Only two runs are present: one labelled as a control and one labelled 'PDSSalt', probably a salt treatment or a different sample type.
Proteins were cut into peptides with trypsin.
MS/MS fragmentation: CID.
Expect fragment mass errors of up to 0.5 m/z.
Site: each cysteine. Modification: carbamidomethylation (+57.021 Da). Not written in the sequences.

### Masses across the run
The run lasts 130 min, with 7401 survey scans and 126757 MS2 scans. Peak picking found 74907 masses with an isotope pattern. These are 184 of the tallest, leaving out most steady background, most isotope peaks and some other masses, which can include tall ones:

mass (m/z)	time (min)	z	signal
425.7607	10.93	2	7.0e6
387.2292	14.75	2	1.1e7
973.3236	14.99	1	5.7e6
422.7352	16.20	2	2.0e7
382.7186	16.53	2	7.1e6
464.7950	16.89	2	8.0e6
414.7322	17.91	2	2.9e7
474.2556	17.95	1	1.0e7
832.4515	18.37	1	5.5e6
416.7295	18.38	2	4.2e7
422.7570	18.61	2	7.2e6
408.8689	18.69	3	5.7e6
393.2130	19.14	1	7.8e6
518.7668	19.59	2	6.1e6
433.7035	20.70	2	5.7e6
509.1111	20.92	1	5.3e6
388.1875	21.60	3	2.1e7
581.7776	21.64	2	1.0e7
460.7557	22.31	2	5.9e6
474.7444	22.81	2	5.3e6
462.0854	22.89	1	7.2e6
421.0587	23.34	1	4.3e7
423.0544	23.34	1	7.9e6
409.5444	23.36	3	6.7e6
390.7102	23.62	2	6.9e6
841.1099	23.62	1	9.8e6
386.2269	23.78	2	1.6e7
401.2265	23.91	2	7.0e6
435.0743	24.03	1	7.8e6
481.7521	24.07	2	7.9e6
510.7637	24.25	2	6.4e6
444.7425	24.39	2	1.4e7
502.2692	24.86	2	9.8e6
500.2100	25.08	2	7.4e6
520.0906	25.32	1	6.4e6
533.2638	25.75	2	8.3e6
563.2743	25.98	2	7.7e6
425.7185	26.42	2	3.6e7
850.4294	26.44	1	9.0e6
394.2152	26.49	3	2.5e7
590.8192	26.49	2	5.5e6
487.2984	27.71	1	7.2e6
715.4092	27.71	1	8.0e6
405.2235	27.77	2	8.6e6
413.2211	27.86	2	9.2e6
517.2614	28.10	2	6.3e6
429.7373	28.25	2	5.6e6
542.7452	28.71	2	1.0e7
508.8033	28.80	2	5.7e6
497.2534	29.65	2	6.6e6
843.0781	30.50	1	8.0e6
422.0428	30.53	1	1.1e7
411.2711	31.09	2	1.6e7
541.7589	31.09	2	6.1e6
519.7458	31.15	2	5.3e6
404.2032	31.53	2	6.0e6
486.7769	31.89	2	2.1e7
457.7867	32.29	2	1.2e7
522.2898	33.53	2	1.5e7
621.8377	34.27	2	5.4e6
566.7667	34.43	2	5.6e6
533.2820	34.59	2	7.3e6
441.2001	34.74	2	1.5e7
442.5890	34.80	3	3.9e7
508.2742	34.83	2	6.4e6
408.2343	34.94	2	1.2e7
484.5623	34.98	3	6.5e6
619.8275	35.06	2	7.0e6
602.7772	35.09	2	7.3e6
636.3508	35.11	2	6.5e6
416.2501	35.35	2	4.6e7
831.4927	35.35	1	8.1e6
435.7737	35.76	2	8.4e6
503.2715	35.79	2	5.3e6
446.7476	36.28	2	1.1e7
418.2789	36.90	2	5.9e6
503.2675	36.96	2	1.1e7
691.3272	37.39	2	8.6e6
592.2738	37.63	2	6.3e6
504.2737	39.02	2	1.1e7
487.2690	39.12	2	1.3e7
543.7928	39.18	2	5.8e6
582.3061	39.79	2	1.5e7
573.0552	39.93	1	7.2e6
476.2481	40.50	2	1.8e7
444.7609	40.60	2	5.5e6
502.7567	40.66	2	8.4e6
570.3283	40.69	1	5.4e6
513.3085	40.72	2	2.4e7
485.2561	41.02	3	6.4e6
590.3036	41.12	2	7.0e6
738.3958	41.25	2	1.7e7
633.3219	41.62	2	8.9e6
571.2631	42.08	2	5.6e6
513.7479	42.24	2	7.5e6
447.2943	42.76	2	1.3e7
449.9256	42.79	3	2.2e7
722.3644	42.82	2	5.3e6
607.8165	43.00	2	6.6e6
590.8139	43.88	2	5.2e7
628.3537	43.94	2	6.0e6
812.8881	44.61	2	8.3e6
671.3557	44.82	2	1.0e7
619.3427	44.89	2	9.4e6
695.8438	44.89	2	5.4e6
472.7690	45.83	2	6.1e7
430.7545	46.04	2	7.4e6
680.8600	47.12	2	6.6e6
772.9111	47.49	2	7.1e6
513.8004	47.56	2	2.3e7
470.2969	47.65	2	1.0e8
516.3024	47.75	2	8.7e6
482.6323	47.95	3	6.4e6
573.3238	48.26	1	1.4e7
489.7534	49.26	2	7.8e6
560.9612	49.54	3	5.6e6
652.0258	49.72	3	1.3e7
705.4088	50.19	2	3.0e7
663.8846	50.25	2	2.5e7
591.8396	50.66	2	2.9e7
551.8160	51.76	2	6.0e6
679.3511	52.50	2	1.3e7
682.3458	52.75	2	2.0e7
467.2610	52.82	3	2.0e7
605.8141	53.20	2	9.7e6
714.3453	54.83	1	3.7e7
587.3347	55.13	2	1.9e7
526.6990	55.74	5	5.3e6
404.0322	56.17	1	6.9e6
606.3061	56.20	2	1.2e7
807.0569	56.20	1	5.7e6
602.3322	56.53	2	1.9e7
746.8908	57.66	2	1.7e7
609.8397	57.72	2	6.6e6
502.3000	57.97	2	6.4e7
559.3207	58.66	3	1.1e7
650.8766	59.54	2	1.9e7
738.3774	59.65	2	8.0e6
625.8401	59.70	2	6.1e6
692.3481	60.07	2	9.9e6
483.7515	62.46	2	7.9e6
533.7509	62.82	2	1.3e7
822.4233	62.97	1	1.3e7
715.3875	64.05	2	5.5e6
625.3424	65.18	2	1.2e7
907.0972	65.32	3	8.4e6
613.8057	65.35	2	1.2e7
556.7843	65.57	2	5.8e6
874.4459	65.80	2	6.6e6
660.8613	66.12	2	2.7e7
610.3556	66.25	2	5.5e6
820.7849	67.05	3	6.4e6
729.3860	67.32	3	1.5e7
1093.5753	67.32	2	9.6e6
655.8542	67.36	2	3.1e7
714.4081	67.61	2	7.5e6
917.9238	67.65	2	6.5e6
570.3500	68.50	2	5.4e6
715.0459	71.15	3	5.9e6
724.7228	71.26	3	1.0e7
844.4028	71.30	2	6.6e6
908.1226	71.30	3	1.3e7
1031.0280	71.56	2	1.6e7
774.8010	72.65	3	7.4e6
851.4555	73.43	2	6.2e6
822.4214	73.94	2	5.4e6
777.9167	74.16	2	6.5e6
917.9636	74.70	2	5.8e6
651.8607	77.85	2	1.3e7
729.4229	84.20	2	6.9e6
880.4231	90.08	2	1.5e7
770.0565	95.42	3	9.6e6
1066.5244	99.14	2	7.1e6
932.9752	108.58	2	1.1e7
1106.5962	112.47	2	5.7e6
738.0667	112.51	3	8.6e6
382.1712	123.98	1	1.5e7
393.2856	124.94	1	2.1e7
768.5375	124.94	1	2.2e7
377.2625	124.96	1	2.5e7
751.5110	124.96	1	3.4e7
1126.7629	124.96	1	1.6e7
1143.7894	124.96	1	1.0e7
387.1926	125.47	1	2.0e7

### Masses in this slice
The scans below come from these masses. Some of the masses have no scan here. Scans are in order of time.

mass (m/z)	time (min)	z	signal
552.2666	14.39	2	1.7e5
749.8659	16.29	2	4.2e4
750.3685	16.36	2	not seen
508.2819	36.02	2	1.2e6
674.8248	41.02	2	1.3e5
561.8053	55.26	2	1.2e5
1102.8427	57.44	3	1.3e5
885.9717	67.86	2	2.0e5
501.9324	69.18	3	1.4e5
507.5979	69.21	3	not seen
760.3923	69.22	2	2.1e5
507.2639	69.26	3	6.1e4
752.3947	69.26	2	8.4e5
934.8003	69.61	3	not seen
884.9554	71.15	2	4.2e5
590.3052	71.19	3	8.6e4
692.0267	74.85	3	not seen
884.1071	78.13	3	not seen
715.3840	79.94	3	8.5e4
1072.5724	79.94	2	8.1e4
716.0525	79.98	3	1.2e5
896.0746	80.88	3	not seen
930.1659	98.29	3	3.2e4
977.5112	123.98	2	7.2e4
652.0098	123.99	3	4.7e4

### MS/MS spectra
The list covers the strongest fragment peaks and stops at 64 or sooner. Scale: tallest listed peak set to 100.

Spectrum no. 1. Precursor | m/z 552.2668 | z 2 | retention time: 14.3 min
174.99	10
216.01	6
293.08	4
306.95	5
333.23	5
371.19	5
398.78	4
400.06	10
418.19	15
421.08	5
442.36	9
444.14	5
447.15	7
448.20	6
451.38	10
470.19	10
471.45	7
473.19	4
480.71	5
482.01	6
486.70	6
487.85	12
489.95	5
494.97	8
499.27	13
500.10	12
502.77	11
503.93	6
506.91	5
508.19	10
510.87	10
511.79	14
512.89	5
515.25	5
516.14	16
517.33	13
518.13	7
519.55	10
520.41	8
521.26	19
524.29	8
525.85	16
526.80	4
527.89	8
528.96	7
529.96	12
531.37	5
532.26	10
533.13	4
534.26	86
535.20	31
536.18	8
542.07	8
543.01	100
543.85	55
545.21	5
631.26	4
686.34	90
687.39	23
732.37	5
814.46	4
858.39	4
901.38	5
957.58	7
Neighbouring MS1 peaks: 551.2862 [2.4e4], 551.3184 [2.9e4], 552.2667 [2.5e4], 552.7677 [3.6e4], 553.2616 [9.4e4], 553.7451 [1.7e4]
Fragment assignments: 333.23 [y3]; 447.15 [y4]; 686.34 [y7]; 814.46 [y8]; 451.38 [y9^2]; 486.70 [y10^2]; 418.19 [b4]; 515.25 [b5]; 858.39 [b9]; 400.06 [b4-H2O]; 174.99 [y1 or a2]; 543.01 [p-H2O^2]; 687.39 [y7 iso1]
Proposed sequence: MASQPAANSAR, confident, 99%

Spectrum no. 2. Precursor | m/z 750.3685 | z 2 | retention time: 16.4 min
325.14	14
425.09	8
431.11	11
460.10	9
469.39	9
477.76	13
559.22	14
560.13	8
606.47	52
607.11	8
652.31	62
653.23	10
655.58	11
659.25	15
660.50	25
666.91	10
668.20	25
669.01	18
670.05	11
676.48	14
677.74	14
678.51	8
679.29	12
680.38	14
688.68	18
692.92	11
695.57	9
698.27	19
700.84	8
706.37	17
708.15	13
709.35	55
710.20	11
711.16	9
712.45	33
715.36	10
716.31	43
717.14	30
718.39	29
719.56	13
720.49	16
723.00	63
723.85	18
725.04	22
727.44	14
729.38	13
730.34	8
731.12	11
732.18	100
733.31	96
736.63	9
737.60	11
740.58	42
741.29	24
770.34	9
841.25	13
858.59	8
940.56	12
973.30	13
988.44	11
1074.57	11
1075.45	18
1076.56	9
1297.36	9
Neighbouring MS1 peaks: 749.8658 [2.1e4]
Fragment assignments: 431.11 [y4]; 559.22 [y5]; 729.38 [y7]; 858.59 [y8]; 1074.57 [y10]; 606.47 [y11^2]; 706.37 [y13^2]; 425.09 [b4]; 770.34 [b7]; 841.25 [b8]; 940.56 [b9]; 740.58 [p-H2O^2]
Proposed sequence: STVHSEEAVQGQAR as its M+1 isotope, confident, 99%

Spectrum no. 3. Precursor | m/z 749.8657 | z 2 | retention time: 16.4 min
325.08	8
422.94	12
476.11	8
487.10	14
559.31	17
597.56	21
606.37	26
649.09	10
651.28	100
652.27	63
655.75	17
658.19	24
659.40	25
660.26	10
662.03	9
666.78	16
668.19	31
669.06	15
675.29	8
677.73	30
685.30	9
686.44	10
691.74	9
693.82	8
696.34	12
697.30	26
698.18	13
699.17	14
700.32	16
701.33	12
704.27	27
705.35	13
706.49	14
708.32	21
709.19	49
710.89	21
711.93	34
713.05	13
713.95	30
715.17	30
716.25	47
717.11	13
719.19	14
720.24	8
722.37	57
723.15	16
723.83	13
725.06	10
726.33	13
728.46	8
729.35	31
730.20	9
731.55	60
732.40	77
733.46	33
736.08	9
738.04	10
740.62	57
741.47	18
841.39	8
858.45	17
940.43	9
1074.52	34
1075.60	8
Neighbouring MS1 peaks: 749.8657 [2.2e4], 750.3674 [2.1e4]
Fragment assignments: 559.31 [y5]; 658.19 [y6]; 729.35 [y7]; 858.45 [y8]; 1074.52 [y10]; 606.37 [y11^2]; 655.75 [y12^2]; 706.49 [y13^2]; 940.43 [b9]; 841.39 [b8 or y8-NH3]; 740.62 [p-H2O^2]; 730.20 [y7 iso1]; 1075.60 [y10 iso1]
Proposed sequence: STVHSEEAVQGQAR, confident, 99%

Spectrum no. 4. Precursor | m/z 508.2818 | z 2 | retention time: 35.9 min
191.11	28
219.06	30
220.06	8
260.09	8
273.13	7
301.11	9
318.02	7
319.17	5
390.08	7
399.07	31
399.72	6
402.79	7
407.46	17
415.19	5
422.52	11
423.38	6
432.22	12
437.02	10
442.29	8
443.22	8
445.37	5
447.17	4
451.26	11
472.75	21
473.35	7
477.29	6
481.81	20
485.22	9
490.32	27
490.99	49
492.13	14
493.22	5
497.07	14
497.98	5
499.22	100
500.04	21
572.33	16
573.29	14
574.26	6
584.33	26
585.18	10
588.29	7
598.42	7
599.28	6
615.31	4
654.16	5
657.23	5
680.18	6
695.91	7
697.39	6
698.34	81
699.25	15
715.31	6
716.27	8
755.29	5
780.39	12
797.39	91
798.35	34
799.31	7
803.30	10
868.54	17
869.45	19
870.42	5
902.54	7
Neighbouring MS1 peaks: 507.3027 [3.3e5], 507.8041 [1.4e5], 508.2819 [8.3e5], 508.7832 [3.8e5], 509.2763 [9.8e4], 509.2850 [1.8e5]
Fragment assignments: 301.11 [y3]; 584.33 [y6]; 698.34 [y7]; 797.39 [y8]; 399.07 [y8^2]; 472.75 [y9^2]; 219.06 [b2]; 318.02 [b3]; 432.22 [b4]; 715.31 [b7]; 869.45 [b9]; 780.39 [y8-NH3]; 415.19 [b4-NH3]; 697.39 [b7-H2O]; 755.29 [b8-NH3]; 191.11 [a2]; 588.29 [a6]; 499.22 [p-H2O^2]; 585.18 [y6 iso1]; 699.25 [y7 iso1]; 798.35 [y8 iso1]; 870.42 [b9 iso1]
Proposed sequence: AFVNSPVGPK, confident, 98%

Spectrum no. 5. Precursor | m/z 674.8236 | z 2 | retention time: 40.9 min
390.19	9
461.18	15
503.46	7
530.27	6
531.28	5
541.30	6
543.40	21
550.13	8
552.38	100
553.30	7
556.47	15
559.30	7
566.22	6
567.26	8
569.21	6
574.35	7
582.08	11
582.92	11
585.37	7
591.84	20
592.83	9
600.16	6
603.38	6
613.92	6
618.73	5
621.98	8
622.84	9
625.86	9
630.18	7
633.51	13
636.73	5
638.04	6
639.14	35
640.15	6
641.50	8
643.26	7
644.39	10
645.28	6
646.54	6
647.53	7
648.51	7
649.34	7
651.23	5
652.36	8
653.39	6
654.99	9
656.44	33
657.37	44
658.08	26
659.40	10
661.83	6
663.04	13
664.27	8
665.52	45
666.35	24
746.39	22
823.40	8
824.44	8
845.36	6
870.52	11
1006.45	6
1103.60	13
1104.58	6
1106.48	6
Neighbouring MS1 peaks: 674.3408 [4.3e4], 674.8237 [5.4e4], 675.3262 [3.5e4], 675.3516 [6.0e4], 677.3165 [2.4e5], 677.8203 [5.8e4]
Fragment assignments: no ion series assigned
Proposed sequence: unknown

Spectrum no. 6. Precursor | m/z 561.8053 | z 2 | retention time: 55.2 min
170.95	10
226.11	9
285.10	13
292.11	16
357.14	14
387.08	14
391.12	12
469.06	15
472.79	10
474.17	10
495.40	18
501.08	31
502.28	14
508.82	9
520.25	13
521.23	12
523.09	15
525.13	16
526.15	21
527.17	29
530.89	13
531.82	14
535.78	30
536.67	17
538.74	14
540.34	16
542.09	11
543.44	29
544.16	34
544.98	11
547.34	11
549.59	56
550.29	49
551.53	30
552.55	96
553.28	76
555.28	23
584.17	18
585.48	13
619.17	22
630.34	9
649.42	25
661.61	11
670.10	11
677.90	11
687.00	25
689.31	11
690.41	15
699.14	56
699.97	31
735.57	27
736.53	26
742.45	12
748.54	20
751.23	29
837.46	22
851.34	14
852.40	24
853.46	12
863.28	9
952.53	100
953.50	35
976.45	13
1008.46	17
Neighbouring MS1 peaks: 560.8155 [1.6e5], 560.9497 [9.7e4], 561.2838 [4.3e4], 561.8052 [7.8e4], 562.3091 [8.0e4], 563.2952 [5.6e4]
Fragment assignments: 649.42 [y5]; 837.46 [y7]; 952.53 [y8]; 170.95 [b2]; 387.08 [b4]; 474.17 [b5]; 863.28 [b8]; 976.45 [b9]; 552.55 [p-H2O^2]; 953.50 [y8 iso1]
Proposed sequence: AVDTSFELLK, confident, 99%

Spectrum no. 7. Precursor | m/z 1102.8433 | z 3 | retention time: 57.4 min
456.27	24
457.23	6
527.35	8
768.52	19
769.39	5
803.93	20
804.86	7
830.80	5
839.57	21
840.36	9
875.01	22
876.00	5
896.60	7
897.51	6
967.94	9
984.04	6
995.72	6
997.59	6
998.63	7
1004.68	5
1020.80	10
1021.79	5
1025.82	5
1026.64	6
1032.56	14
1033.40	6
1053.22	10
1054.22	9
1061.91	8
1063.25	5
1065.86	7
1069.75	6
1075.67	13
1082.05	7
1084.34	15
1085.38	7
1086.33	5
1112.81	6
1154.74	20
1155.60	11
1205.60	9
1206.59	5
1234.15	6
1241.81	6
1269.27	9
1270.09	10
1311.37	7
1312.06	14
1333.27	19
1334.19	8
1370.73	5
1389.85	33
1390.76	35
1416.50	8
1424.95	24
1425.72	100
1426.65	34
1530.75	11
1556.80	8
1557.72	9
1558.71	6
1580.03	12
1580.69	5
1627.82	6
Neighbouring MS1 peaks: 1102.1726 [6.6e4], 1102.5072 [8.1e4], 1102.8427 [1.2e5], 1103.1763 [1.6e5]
Fragment assignments: 456.27 [y4]; 527.35 [y5]; 768.52 [y7]; 839.57 [y8]; 896.60 [y9]; 997.59 [y10]; 1112.81 [y11]; 1241.81 [y12]; 1370.73 [y13]; 1556.80 [y15]; 1627.82 [y16]; 1425.72 [y27^2]; 1270.09 [b24^2]; 1557.72 [y15 iso1]
Proposed sequence: (ac)-MADPAEHREEEEAAAAGEEEDTGAQIAPIVK, confident, 99%

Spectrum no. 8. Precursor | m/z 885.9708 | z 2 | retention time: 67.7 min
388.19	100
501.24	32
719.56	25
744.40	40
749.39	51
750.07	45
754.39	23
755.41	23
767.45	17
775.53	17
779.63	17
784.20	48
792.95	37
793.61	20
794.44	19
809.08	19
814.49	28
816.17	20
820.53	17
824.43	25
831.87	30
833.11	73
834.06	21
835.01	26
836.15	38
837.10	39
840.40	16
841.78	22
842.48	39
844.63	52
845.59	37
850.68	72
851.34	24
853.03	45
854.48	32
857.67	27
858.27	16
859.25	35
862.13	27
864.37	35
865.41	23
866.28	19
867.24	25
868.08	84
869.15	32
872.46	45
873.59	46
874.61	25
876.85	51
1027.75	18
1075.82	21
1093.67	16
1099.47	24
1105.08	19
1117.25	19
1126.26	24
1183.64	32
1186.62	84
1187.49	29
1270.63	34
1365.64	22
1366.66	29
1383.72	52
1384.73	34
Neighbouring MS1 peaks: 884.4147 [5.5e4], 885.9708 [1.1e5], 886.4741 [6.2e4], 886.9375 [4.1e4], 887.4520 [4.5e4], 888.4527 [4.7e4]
Fragment assignments: 388.19 [y4]; 501.24 [y5]; 744.40 [y7]; 872.46 [y8]; 1099.47 [y10]; 1186.62 [y11]; 749.39 [y14^2]; 792.95 [y15^2]; 1270.63 [b12]; 1383.72 [b13]; 1365.64 [b13-H2O]; 1366.66 [b13-NH3]; 876.85 [p-H2O^2]; 1187.49 [y11 iso1]; 1384.73 [b13 iso1]
Proposed sequence: VSSPTISNIQGWLPGSK, confident, 99%

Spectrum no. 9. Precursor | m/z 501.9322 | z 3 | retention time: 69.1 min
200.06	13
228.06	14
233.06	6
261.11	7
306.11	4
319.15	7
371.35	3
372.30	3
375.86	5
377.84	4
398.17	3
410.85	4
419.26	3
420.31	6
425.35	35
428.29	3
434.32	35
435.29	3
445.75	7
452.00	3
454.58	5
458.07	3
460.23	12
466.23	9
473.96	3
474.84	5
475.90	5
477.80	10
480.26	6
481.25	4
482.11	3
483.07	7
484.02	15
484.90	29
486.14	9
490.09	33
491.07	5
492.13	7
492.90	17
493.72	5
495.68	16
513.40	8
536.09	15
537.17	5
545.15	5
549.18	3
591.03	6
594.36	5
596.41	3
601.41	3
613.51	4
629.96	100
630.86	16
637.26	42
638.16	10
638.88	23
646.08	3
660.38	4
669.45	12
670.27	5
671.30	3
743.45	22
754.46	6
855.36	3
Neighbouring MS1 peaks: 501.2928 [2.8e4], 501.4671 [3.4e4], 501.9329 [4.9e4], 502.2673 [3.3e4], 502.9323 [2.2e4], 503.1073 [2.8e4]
Fragment assignments: 306.11 [y2]; 536.09 [y4]; 637.26 [y5]; 638.88 [y12^2]; 228.06 [b2]; 398.17 [b4]; 596.41 [b6]; 754.46 [b8]; 434.32 [b9^2]; 484.90 [b10^2]; 629.96 [y12-H2O^2]; 480.26 [b5-NH3]; 425.35 [b9-H2O^2]; 200.06 [a2]; 537.17 [y4 iso1]; 638.16 [y5 iso1]
Proposed sequence: NIAVVVGTITDDMR, confident, 99%

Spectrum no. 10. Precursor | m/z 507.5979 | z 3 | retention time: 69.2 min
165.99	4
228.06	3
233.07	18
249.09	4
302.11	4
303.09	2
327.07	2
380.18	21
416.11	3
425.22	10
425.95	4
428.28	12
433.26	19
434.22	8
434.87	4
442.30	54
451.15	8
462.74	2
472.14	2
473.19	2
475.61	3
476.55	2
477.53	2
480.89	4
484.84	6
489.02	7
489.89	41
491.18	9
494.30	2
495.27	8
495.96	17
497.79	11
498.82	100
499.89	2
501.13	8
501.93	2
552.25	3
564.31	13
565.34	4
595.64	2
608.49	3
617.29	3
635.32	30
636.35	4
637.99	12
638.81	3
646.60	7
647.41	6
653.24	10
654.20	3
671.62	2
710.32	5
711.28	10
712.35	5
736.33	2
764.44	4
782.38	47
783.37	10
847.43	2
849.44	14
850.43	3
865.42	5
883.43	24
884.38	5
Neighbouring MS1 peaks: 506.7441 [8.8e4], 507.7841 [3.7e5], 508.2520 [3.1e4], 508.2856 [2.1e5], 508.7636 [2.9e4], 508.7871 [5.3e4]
Fragment assignments: 552.25 [y4]; 653.24 [y5]; 462.74 [y8^2]; 228.06 [b2]; 484.84 [b10^2]; 637.99 [y12-H2O^2]; 380.18 [b4-H2O]; 425.22 [b9-H2O^2 or y7-H2O^2]; 635.32 [b7-H2O or y5-H2O]; 849.44 [b9-H2O or y7-H2O]; 654.20 [y5 iso1]
Proposed sequence: NIAVVVGTITDDM(ox)R as its M+1 isotope, unlikely, 25%; alternatively other, likely, 75%

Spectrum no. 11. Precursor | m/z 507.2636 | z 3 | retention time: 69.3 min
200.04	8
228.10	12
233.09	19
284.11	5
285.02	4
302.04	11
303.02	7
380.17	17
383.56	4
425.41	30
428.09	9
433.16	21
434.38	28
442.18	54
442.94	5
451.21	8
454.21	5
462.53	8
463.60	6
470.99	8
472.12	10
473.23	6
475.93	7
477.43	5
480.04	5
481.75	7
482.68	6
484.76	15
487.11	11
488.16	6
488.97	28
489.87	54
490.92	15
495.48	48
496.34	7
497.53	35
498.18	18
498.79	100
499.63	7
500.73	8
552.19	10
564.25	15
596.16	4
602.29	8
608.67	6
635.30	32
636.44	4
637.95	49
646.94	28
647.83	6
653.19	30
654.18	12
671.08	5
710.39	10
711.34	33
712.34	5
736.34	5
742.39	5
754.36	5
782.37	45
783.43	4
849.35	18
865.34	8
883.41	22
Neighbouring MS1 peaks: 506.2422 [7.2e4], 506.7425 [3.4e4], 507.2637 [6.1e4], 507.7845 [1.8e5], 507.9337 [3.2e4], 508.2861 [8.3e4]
Relative to scan 9, this peptide measures about 15.99 Da heavier. Recurring here: scan 9's b2, b8 and b10^2. Moved by the same mass, divided by the ion's charge: that scan's y4 to 552.19, y5 to 653.19, y12^2 to 646.94.
Fragment assignments: 552.19 [y4]; 653.19 [y5]; 462.53 [y8^2]; 646.94 [y12^2]; 228.10 [b2]; 754.36 [b8]; 484.76 [b10^2]; 602.29 [y11-H2O^2]; 637.95 [y12-H2O^2]; 380.17 [b4-H2O]; 425.41 [b9-H2O^2 or y7-H2O^2]; 434.38 [y7^2 or b9^2]; 635.30 [b7-H2O or y5-H2O]; 849.35 [y7-H2O or b9-H2O]; 654.18 [y5 iso1]
Proposed sequence: NIAVVVGTITDDM(ox)R, probable, 90%

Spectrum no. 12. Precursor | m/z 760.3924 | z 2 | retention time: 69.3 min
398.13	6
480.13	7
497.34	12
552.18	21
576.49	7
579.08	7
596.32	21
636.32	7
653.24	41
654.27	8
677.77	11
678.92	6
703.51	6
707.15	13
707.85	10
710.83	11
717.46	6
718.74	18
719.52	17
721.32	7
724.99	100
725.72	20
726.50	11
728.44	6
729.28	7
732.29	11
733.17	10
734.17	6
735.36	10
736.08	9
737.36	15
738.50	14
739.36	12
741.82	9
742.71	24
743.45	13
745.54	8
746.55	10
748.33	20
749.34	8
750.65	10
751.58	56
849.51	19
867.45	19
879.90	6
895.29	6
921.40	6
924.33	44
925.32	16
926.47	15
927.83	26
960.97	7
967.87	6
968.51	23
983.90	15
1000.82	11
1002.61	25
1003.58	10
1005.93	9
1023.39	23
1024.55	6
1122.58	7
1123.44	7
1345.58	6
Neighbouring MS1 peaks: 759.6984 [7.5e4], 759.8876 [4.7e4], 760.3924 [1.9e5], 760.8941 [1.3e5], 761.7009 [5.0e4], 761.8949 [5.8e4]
Against scan 9, the neutral mass is about 16.00 Da heavier. Shared peaks include that scan's b4 and b6. Moved by the same mass: that scan's y4 to 552.18, y5 to 653.24.
Fragment assignments: 552.18 [y4]; 653.24 [y5]; 924.33 [y8]; 1023.39 [y9]; 1122.58 [y10]; 703.51 [y13^2]; 398.13 [b4]; 497.34 [b5]; 596.32 [b6]; 867.45 [b9]; 968.51 [b10]; 1345.58 [b13]; 748.33 [y6-H2O]; 480.13 [b5-NH3]; 636.32 [b7-NH3]; 737.36 [b8-NH3]; 849.51 [b9-H2O]; 751.58 [p-H2O^2]; 654.27 [y5 iso1]; 749.34 [y6-H2O iso1]; 925.32 [y8 iso1]; 1024.55 [y9 iso1]
Proposed sequence: NIAVVVGTITDDM(ox)R, confident, 99%

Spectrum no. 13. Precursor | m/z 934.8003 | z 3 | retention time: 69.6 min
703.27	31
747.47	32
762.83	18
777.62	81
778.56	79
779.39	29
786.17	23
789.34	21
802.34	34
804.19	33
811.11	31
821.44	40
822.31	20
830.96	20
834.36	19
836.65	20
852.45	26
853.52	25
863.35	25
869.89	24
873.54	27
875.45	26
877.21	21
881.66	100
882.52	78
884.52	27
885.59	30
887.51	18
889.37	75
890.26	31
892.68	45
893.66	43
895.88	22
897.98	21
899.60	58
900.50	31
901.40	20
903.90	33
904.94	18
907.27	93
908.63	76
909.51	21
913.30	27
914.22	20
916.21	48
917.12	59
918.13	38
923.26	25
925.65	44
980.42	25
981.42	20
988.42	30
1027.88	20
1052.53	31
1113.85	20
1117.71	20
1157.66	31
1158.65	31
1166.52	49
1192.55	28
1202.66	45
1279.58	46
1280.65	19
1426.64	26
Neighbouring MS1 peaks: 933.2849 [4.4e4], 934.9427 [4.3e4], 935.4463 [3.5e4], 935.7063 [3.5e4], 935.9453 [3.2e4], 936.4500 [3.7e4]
Fragment assignments: 1166.52 [y11]; 1279.58 [y12]; 903.90 [y18^2]; 1113.85 [y23^2]; 821.44 [b8]; 1117.71 [b23^2]; 980.42 [y9-H2O]; 1192.55 [a12]; 822.31 [b8 iso1]; 1280.65 [y12 iso1]
Proposed sequence: YALMPSSASSPQASSGLPAAEVMPIPNK as its M+1 isotope, possible, 60%; alternatively other, possible, 40%

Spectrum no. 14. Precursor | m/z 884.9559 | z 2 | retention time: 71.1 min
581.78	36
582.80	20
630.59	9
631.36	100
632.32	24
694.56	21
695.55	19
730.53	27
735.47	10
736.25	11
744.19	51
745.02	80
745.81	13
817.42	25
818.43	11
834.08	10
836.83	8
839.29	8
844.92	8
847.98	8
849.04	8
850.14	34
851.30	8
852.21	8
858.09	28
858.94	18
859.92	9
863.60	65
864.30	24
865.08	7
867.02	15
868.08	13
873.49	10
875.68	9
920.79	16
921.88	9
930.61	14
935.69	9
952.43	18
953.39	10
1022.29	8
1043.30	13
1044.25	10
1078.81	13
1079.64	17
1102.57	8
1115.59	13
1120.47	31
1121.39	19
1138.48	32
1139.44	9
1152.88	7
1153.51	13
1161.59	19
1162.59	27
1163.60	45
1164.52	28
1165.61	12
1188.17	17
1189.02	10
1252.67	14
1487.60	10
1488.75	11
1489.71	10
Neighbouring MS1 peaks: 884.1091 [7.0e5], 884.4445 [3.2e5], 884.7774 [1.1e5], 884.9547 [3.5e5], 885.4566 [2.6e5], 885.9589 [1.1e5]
Fragment assignments: 631.36 [y5]; 730.53 [y6]; 817.42 [y7]; 930.61 [y8]; 1115.59 [y10]; 839.29 [b8]; 952.43 [b9]; 1138.48 [b11]; 1120.47 [b11-H2O]; 632.32 [y5 iso1]; 818.43 [y7 iso1]; 953.39 [b9 iso1]; 1121.39 [b11-H2O iso1]; 1139.44 [b11 iso1]
Proposed sequence: SNYMSAGQISVPIVFR, probable, 90%

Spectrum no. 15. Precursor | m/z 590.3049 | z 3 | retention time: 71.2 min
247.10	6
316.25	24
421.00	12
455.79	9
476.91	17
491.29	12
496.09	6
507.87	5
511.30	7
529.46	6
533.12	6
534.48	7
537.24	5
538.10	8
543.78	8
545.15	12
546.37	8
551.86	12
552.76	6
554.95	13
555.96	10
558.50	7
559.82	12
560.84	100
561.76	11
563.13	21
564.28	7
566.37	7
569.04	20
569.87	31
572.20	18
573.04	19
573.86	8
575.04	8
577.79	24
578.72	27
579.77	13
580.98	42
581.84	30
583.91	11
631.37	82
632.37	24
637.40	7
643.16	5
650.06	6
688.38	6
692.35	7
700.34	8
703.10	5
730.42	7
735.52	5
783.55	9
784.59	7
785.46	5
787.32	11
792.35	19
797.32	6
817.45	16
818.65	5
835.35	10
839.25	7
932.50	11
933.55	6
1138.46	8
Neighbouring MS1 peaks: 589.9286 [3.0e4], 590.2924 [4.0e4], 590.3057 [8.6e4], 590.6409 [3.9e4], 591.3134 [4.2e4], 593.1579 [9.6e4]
The same neutral mass as scan 14, in a different charge state and at about the same time. Shared peaks include scan 14's b8, b11, y5, y6 and y7.
Fragment assignments: 421.00 [y3]; 534.48 [y4]; 631.37 [y5]; 316.25 [y5^2]; 730.42 [y6]; 817.45 [y7]; 558.50 [y10^2]; 637.40 [y12^2]; 703.10 [y13^2]; 496.09 [b4]; 839.25 [b8]; 476.91 [b9^2]; 1138.46 [b11]; 569.87 [b11^2]; 511.30 [b10-H2O^2]; 560.84 [b11-H2O^2]; 632.37 [y5 iso1]; 818.65 [y7 iso1]
Proposed sequence: SNYMSAGQISVPIVFR, confident, 99%

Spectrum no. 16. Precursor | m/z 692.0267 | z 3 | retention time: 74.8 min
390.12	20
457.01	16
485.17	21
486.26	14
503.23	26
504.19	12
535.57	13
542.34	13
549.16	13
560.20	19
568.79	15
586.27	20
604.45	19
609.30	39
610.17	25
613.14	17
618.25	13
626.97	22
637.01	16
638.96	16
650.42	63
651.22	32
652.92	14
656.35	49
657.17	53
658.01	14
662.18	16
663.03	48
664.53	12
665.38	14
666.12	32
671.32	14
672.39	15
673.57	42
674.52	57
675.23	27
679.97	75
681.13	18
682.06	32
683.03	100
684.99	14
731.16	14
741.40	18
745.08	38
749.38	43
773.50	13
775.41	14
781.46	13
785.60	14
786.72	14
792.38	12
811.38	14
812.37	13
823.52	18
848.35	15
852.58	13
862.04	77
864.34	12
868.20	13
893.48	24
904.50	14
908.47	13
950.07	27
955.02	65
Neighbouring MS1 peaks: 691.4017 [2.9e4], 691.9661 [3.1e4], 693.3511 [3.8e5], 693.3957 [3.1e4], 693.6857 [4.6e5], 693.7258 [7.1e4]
Fragment assignments: 749.38 [y6]; 848.35 [y7]; 652.92 [y13^2]; 745.08 [y15^2]; 656.35 [b7]; 663.03 [b15^2]; 893.48 [b19^2]; 950.07 [b20^2]
Proposed sequence: EDGPSVAIVGATGAVGQEFLR as its M+1 isotope, likely, 80%; alternatively other, unlikely, 20%

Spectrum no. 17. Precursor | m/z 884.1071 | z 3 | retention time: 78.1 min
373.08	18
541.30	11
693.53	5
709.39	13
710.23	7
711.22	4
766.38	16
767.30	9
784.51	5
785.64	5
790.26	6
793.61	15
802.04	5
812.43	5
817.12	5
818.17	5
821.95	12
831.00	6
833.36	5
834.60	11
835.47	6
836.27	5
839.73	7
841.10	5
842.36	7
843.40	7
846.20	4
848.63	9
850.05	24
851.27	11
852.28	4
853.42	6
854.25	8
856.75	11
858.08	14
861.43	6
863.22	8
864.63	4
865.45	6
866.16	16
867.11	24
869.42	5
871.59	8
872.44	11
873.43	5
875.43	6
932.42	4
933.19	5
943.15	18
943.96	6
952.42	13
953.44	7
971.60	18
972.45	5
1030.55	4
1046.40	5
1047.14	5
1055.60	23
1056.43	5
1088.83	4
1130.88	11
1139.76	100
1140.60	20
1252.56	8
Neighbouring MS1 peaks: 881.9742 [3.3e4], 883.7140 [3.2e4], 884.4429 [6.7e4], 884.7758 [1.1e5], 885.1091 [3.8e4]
Fragment assignments: 373.08 [y3]; 541.30 [y5]; 709.39 [y7]; 766.38 [y8]; 952.42 [y10]; 693.53 [b12^2]; 793.61 [b14^2]; 850.05 [b15^2]; 943.15 [b17^2]; 971.60 [b18^2]; 1055.60 [b20^2]; 1139.76 [b22^2]; 1252.56 [b24^2]; 710.23 [y7 iso1]; 767.30 [y8 iso1]; 953.44 [y10 iso1]
Proposed sequence: TAQEEEDLDKLLAELGEGPAPAPEK, probable, 90%

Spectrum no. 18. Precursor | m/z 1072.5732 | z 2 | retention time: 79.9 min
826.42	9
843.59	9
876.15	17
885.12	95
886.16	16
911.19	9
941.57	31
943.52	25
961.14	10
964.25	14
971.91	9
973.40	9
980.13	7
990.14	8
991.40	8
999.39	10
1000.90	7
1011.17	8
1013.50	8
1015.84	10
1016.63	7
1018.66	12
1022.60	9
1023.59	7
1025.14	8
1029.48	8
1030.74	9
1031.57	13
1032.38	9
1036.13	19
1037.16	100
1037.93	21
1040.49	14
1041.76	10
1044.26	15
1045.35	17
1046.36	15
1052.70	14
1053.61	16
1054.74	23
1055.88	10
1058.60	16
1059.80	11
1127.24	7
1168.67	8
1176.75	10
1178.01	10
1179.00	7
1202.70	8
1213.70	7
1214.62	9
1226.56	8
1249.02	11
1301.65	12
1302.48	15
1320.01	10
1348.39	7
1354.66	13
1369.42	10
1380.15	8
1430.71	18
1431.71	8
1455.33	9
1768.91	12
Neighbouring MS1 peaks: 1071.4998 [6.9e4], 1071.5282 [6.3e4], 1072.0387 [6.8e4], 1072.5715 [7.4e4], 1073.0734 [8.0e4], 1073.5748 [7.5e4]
Fragment assignments: 943.52 [y8]; 1058.60 [y9]; 1214.62 [y11]; 1301.65 [y12]; 1430.71 [y13]; 1768.91 [y17]; 885.12 [y17^2]; 941.57 [y18^2]; 843.59 [b8]; 1040.49 [y9-H2O]; 1059.80 [y9 iso1]; 1431.71 [y13 iso1]
Proposed sequence: VYLPAGIESGVDGQIWQLAK, probable, 90%

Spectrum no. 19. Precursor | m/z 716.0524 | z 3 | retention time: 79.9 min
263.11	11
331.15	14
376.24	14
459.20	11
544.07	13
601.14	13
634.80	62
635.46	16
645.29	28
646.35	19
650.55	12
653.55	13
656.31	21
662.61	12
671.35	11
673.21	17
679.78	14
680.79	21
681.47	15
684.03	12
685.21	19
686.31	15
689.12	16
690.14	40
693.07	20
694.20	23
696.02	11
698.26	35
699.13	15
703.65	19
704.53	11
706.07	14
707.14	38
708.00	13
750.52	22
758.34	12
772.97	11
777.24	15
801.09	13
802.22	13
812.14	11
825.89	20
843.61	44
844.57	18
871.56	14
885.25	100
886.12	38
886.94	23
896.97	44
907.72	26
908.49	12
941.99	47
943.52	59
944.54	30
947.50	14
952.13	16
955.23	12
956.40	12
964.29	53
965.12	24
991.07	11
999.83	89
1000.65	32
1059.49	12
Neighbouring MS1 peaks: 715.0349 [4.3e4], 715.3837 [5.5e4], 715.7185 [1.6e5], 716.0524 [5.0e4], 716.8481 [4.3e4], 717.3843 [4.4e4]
Fragment assignments: 331.15 [y3]; 459.20 [y4]; 645.29 [y5]; 758.34 [y6]; 943.52 [y8]; 801.09 [y15^2]; 885.25 [y17^2]; 941.99 [y18^2]; 263.11 [b2]; 376.24 [b3]; 750.52 [b15^2]; 907.72 [b17^2]; 964.29 [b18^2]; 999.83 [b19^2]; 544.07 [b11^2 or b5]; 601.14 [b6 or b12^2]; 843.61 [b16^2 or b8]; 944.54 [y8 iso1]
Proposed sequence: VYLPAGIESGVDGQIWQLAK as its M+2 isotope, confident, 98%

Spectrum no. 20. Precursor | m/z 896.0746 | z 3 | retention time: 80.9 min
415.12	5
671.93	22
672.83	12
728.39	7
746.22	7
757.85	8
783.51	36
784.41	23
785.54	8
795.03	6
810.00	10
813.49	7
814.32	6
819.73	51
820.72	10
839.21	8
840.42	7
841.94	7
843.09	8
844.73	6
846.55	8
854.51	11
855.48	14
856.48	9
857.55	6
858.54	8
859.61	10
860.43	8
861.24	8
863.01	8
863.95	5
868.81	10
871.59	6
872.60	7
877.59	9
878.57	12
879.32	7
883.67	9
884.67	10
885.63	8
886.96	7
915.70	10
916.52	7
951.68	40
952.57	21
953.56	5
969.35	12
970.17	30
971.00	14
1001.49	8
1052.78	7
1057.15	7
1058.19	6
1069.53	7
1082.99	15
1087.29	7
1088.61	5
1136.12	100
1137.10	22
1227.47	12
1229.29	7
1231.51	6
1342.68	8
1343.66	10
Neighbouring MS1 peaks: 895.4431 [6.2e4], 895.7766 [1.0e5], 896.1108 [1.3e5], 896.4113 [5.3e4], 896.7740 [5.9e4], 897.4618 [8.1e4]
Fragment assignments: 969.35 [y7]; 1231.51 [y9]; 1136.12 [y19^2]; 415.12 [b4]; 1342.68 [b13]; 671.93 [b13^2]; 810.00 [b15^2]; 859.61 [b16^2]; 877.59 [y14-H2O^2]
Proposed sequence: SNNVSAVNEALNELYVEEEDYER, probable, 85%; alternatively other, unlikely, 15%

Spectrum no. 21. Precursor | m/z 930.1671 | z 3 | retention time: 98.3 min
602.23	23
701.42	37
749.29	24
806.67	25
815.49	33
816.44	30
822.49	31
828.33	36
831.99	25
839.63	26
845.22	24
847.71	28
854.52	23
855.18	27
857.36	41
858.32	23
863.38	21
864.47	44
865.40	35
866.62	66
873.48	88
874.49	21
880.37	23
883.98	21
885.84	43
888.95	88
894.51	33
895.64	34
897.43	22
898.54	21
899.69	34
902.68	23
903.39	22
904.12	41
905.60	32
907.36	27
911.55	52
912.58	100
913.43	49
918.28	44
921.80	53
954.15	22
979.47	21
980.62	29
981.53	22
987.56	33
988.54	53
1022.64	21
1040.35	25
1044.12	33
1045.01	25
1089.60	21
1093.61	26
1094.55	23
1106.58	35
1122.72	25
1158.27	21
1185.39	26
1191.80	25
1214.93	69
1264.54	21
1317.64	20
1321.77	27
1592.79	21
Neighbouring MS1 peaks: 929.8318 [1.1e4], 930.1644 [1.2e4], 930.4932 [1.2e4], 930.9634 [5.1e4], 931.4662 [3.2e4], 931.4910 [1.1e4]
Fragment assignments: 602.23 [y5]; 701.42 [y6]; 831.99 [y14^2]; 888.95 [y15^2]; 980.62 [y17^2]; 828.33 [b8]; 866.62 [b16^2]; 987.56 [b18^2]; 1044.12 [b19^2]; 1093.61 [b20^2]; 1158.27 [b21^2]; 1214.93 [b22^2]; 1264.54 [b23^2]
Proposed sequence: VILAANDMPSINDITYLELVEIVNK as its M+1 isotope, possible, 60%; alternatively other, possible, 40%

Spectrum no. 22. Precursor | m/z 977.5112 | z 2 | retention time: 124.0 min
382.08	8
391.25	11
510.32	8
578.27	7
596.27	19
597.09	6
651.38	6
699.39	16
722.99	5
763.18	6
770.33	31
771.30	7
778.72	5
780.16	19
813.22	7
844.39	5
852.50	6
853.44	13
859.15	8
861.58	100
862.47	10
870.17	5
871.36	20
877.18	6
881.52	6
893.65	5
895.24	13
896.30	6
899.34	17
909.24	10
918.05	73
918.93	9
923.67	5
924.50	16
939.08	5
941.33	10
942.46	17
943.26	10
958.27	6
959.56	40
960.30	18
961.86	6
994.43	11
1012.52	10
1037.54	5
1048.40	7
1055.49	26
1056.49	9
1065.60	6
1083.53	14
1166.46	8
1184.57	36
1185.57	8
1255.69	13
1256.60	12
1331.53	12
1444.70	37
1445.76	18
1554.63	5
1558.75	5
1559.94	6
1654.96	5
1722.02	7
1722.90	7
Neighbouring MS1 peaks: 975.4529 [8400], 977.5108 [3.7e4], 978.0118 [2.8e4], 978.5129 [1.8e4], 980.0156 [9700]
Fragment assignments: 510.32 [y4]; 899.34 [y7]; 1012.52 [y8]; 1083.53 [y9]; 1184.57 [y10]; 1255.69 [y11]; 699.39 [b8]; 871.36 [b10]; 942.46 [b11]; 1055.49 [b12]; 1331.53 [b14]; 1444.70 [b15]; 1558.75 [b16]; 881.52 [y7-H2O]; 994.43 [y8-H2O]; 1065.60 [y9-H2O]; 853.44 [b10-H2O]; 924.50 [b11-H2O]; 1037.54 [b12-H2O]; 770.33 [y6 or b9]; 1056.49 [b12 iso1]; 1185.57 [y10 iso1]; 1256.60 [y11 iso1]; 1445.76 [b15 iso1]
Proposed sequence: DAITGGAIATAIEFINYLT, confident, 99%

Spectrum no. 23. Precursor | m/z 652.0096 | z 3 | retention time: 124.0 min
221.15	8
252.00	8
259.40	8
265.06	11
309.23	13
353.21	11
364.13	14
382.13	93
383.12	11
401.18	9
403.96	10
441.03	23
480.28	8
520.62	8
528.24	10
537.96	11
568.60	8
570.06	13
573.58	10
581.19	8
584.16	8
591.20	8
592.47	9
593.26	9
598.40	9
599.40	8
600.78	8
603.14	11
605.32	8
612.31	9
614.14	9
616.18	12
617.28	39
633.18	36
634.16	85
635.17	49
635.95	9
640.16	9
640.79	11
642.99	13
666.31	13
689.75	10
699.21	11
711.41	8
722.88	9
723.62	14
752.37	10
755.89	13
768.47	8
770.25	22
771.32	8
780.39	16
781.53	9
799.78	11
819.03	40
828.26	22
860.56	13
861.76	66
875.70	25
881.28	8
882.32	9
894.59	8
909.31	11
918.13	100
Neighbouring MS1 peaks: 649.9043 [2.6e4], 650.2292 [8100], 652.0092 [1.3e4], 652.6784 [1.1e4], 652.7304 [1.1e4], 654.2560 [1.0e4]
Fragment assignments: 401.18 [b4]; 699.21 [b8]; 528.24 [b12^2]; 666.31 [b14^2]; 722.88 [b15^2]; 861.76 [b17^2]; 918.13 [b18^2]; 605.32 [y5-H2O]; 881.28 [y7-H2O]; 882.32 [y7-NH3]; 752.37 [y6-H2O or b9-H2O]; 770.25 [y6 or b9]
Proposed sequence: DAITGGAIATAIEFINYLT, possible, 60%; alternatively other, possible, 40%

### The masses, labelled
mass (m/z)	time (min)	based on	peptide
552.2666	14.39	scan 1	MASQPAANSAR
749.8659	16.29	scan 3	STVHSEEAVQGQAR
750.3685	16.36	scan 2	STVHSEEAVQGQAR as its M+1 isotope
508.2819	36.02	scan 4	AFVNSPVGPK
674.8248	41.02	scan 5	unknown
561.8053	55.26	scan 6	AVDTSFELLK
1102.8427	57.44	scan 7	(ac)-MADPAEHREEEEAAAAGEEEDTGAQIAPIVK
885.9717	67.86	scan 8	VSSPTISNIQGWLPGSK
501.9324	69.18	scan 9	NIAVVVGTITDDMR
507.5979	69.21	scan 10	NIAVVVGTITDDM(ox)R as its M+1 isotope (only a guess)
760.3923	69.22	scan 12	NIAVVVGTITDDM(ox)R
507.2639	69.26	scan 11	NIAVVVGTITDDM(ox)R
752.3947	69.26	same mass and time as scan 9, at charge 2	NIAVVVGTITDDMR
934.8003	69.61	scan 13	YALMPSSASSPQASSGLPAAEVMPIPNK as its M+1 isotope (uncertain)
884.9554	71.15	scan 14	SNYMSAGQISVPIVFR
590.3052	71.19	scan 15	SNYMSAGQISVPIVFR
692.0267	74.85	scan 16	EDGPSVAIVGATGAVGQEFLR as its M+1 isotope (uncertain)
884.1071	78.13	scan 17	TAQEEEDLDKLLAELGEGPAPAPEK
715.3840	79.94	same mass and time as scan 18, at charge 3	VYLPAGIESGVDGQIWQLAK
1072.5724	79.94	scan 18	VYLPAGIESGVDGQIWQLAK
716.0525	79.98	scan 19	VYLPAGIESGVDGQIWQLAK as its M+2 isotope
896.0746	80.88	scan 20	SNNVSAVNEALNELYVEEEDYER
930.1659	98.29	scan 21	VILAANDMPSINDITYLELVEIVNK as its M+1 isotope (uncertain)
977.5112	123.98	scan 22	DAITGGAIATAIEFINYLT
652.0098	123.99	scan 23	DAITGGAIATAIEFINYLT (uncertain)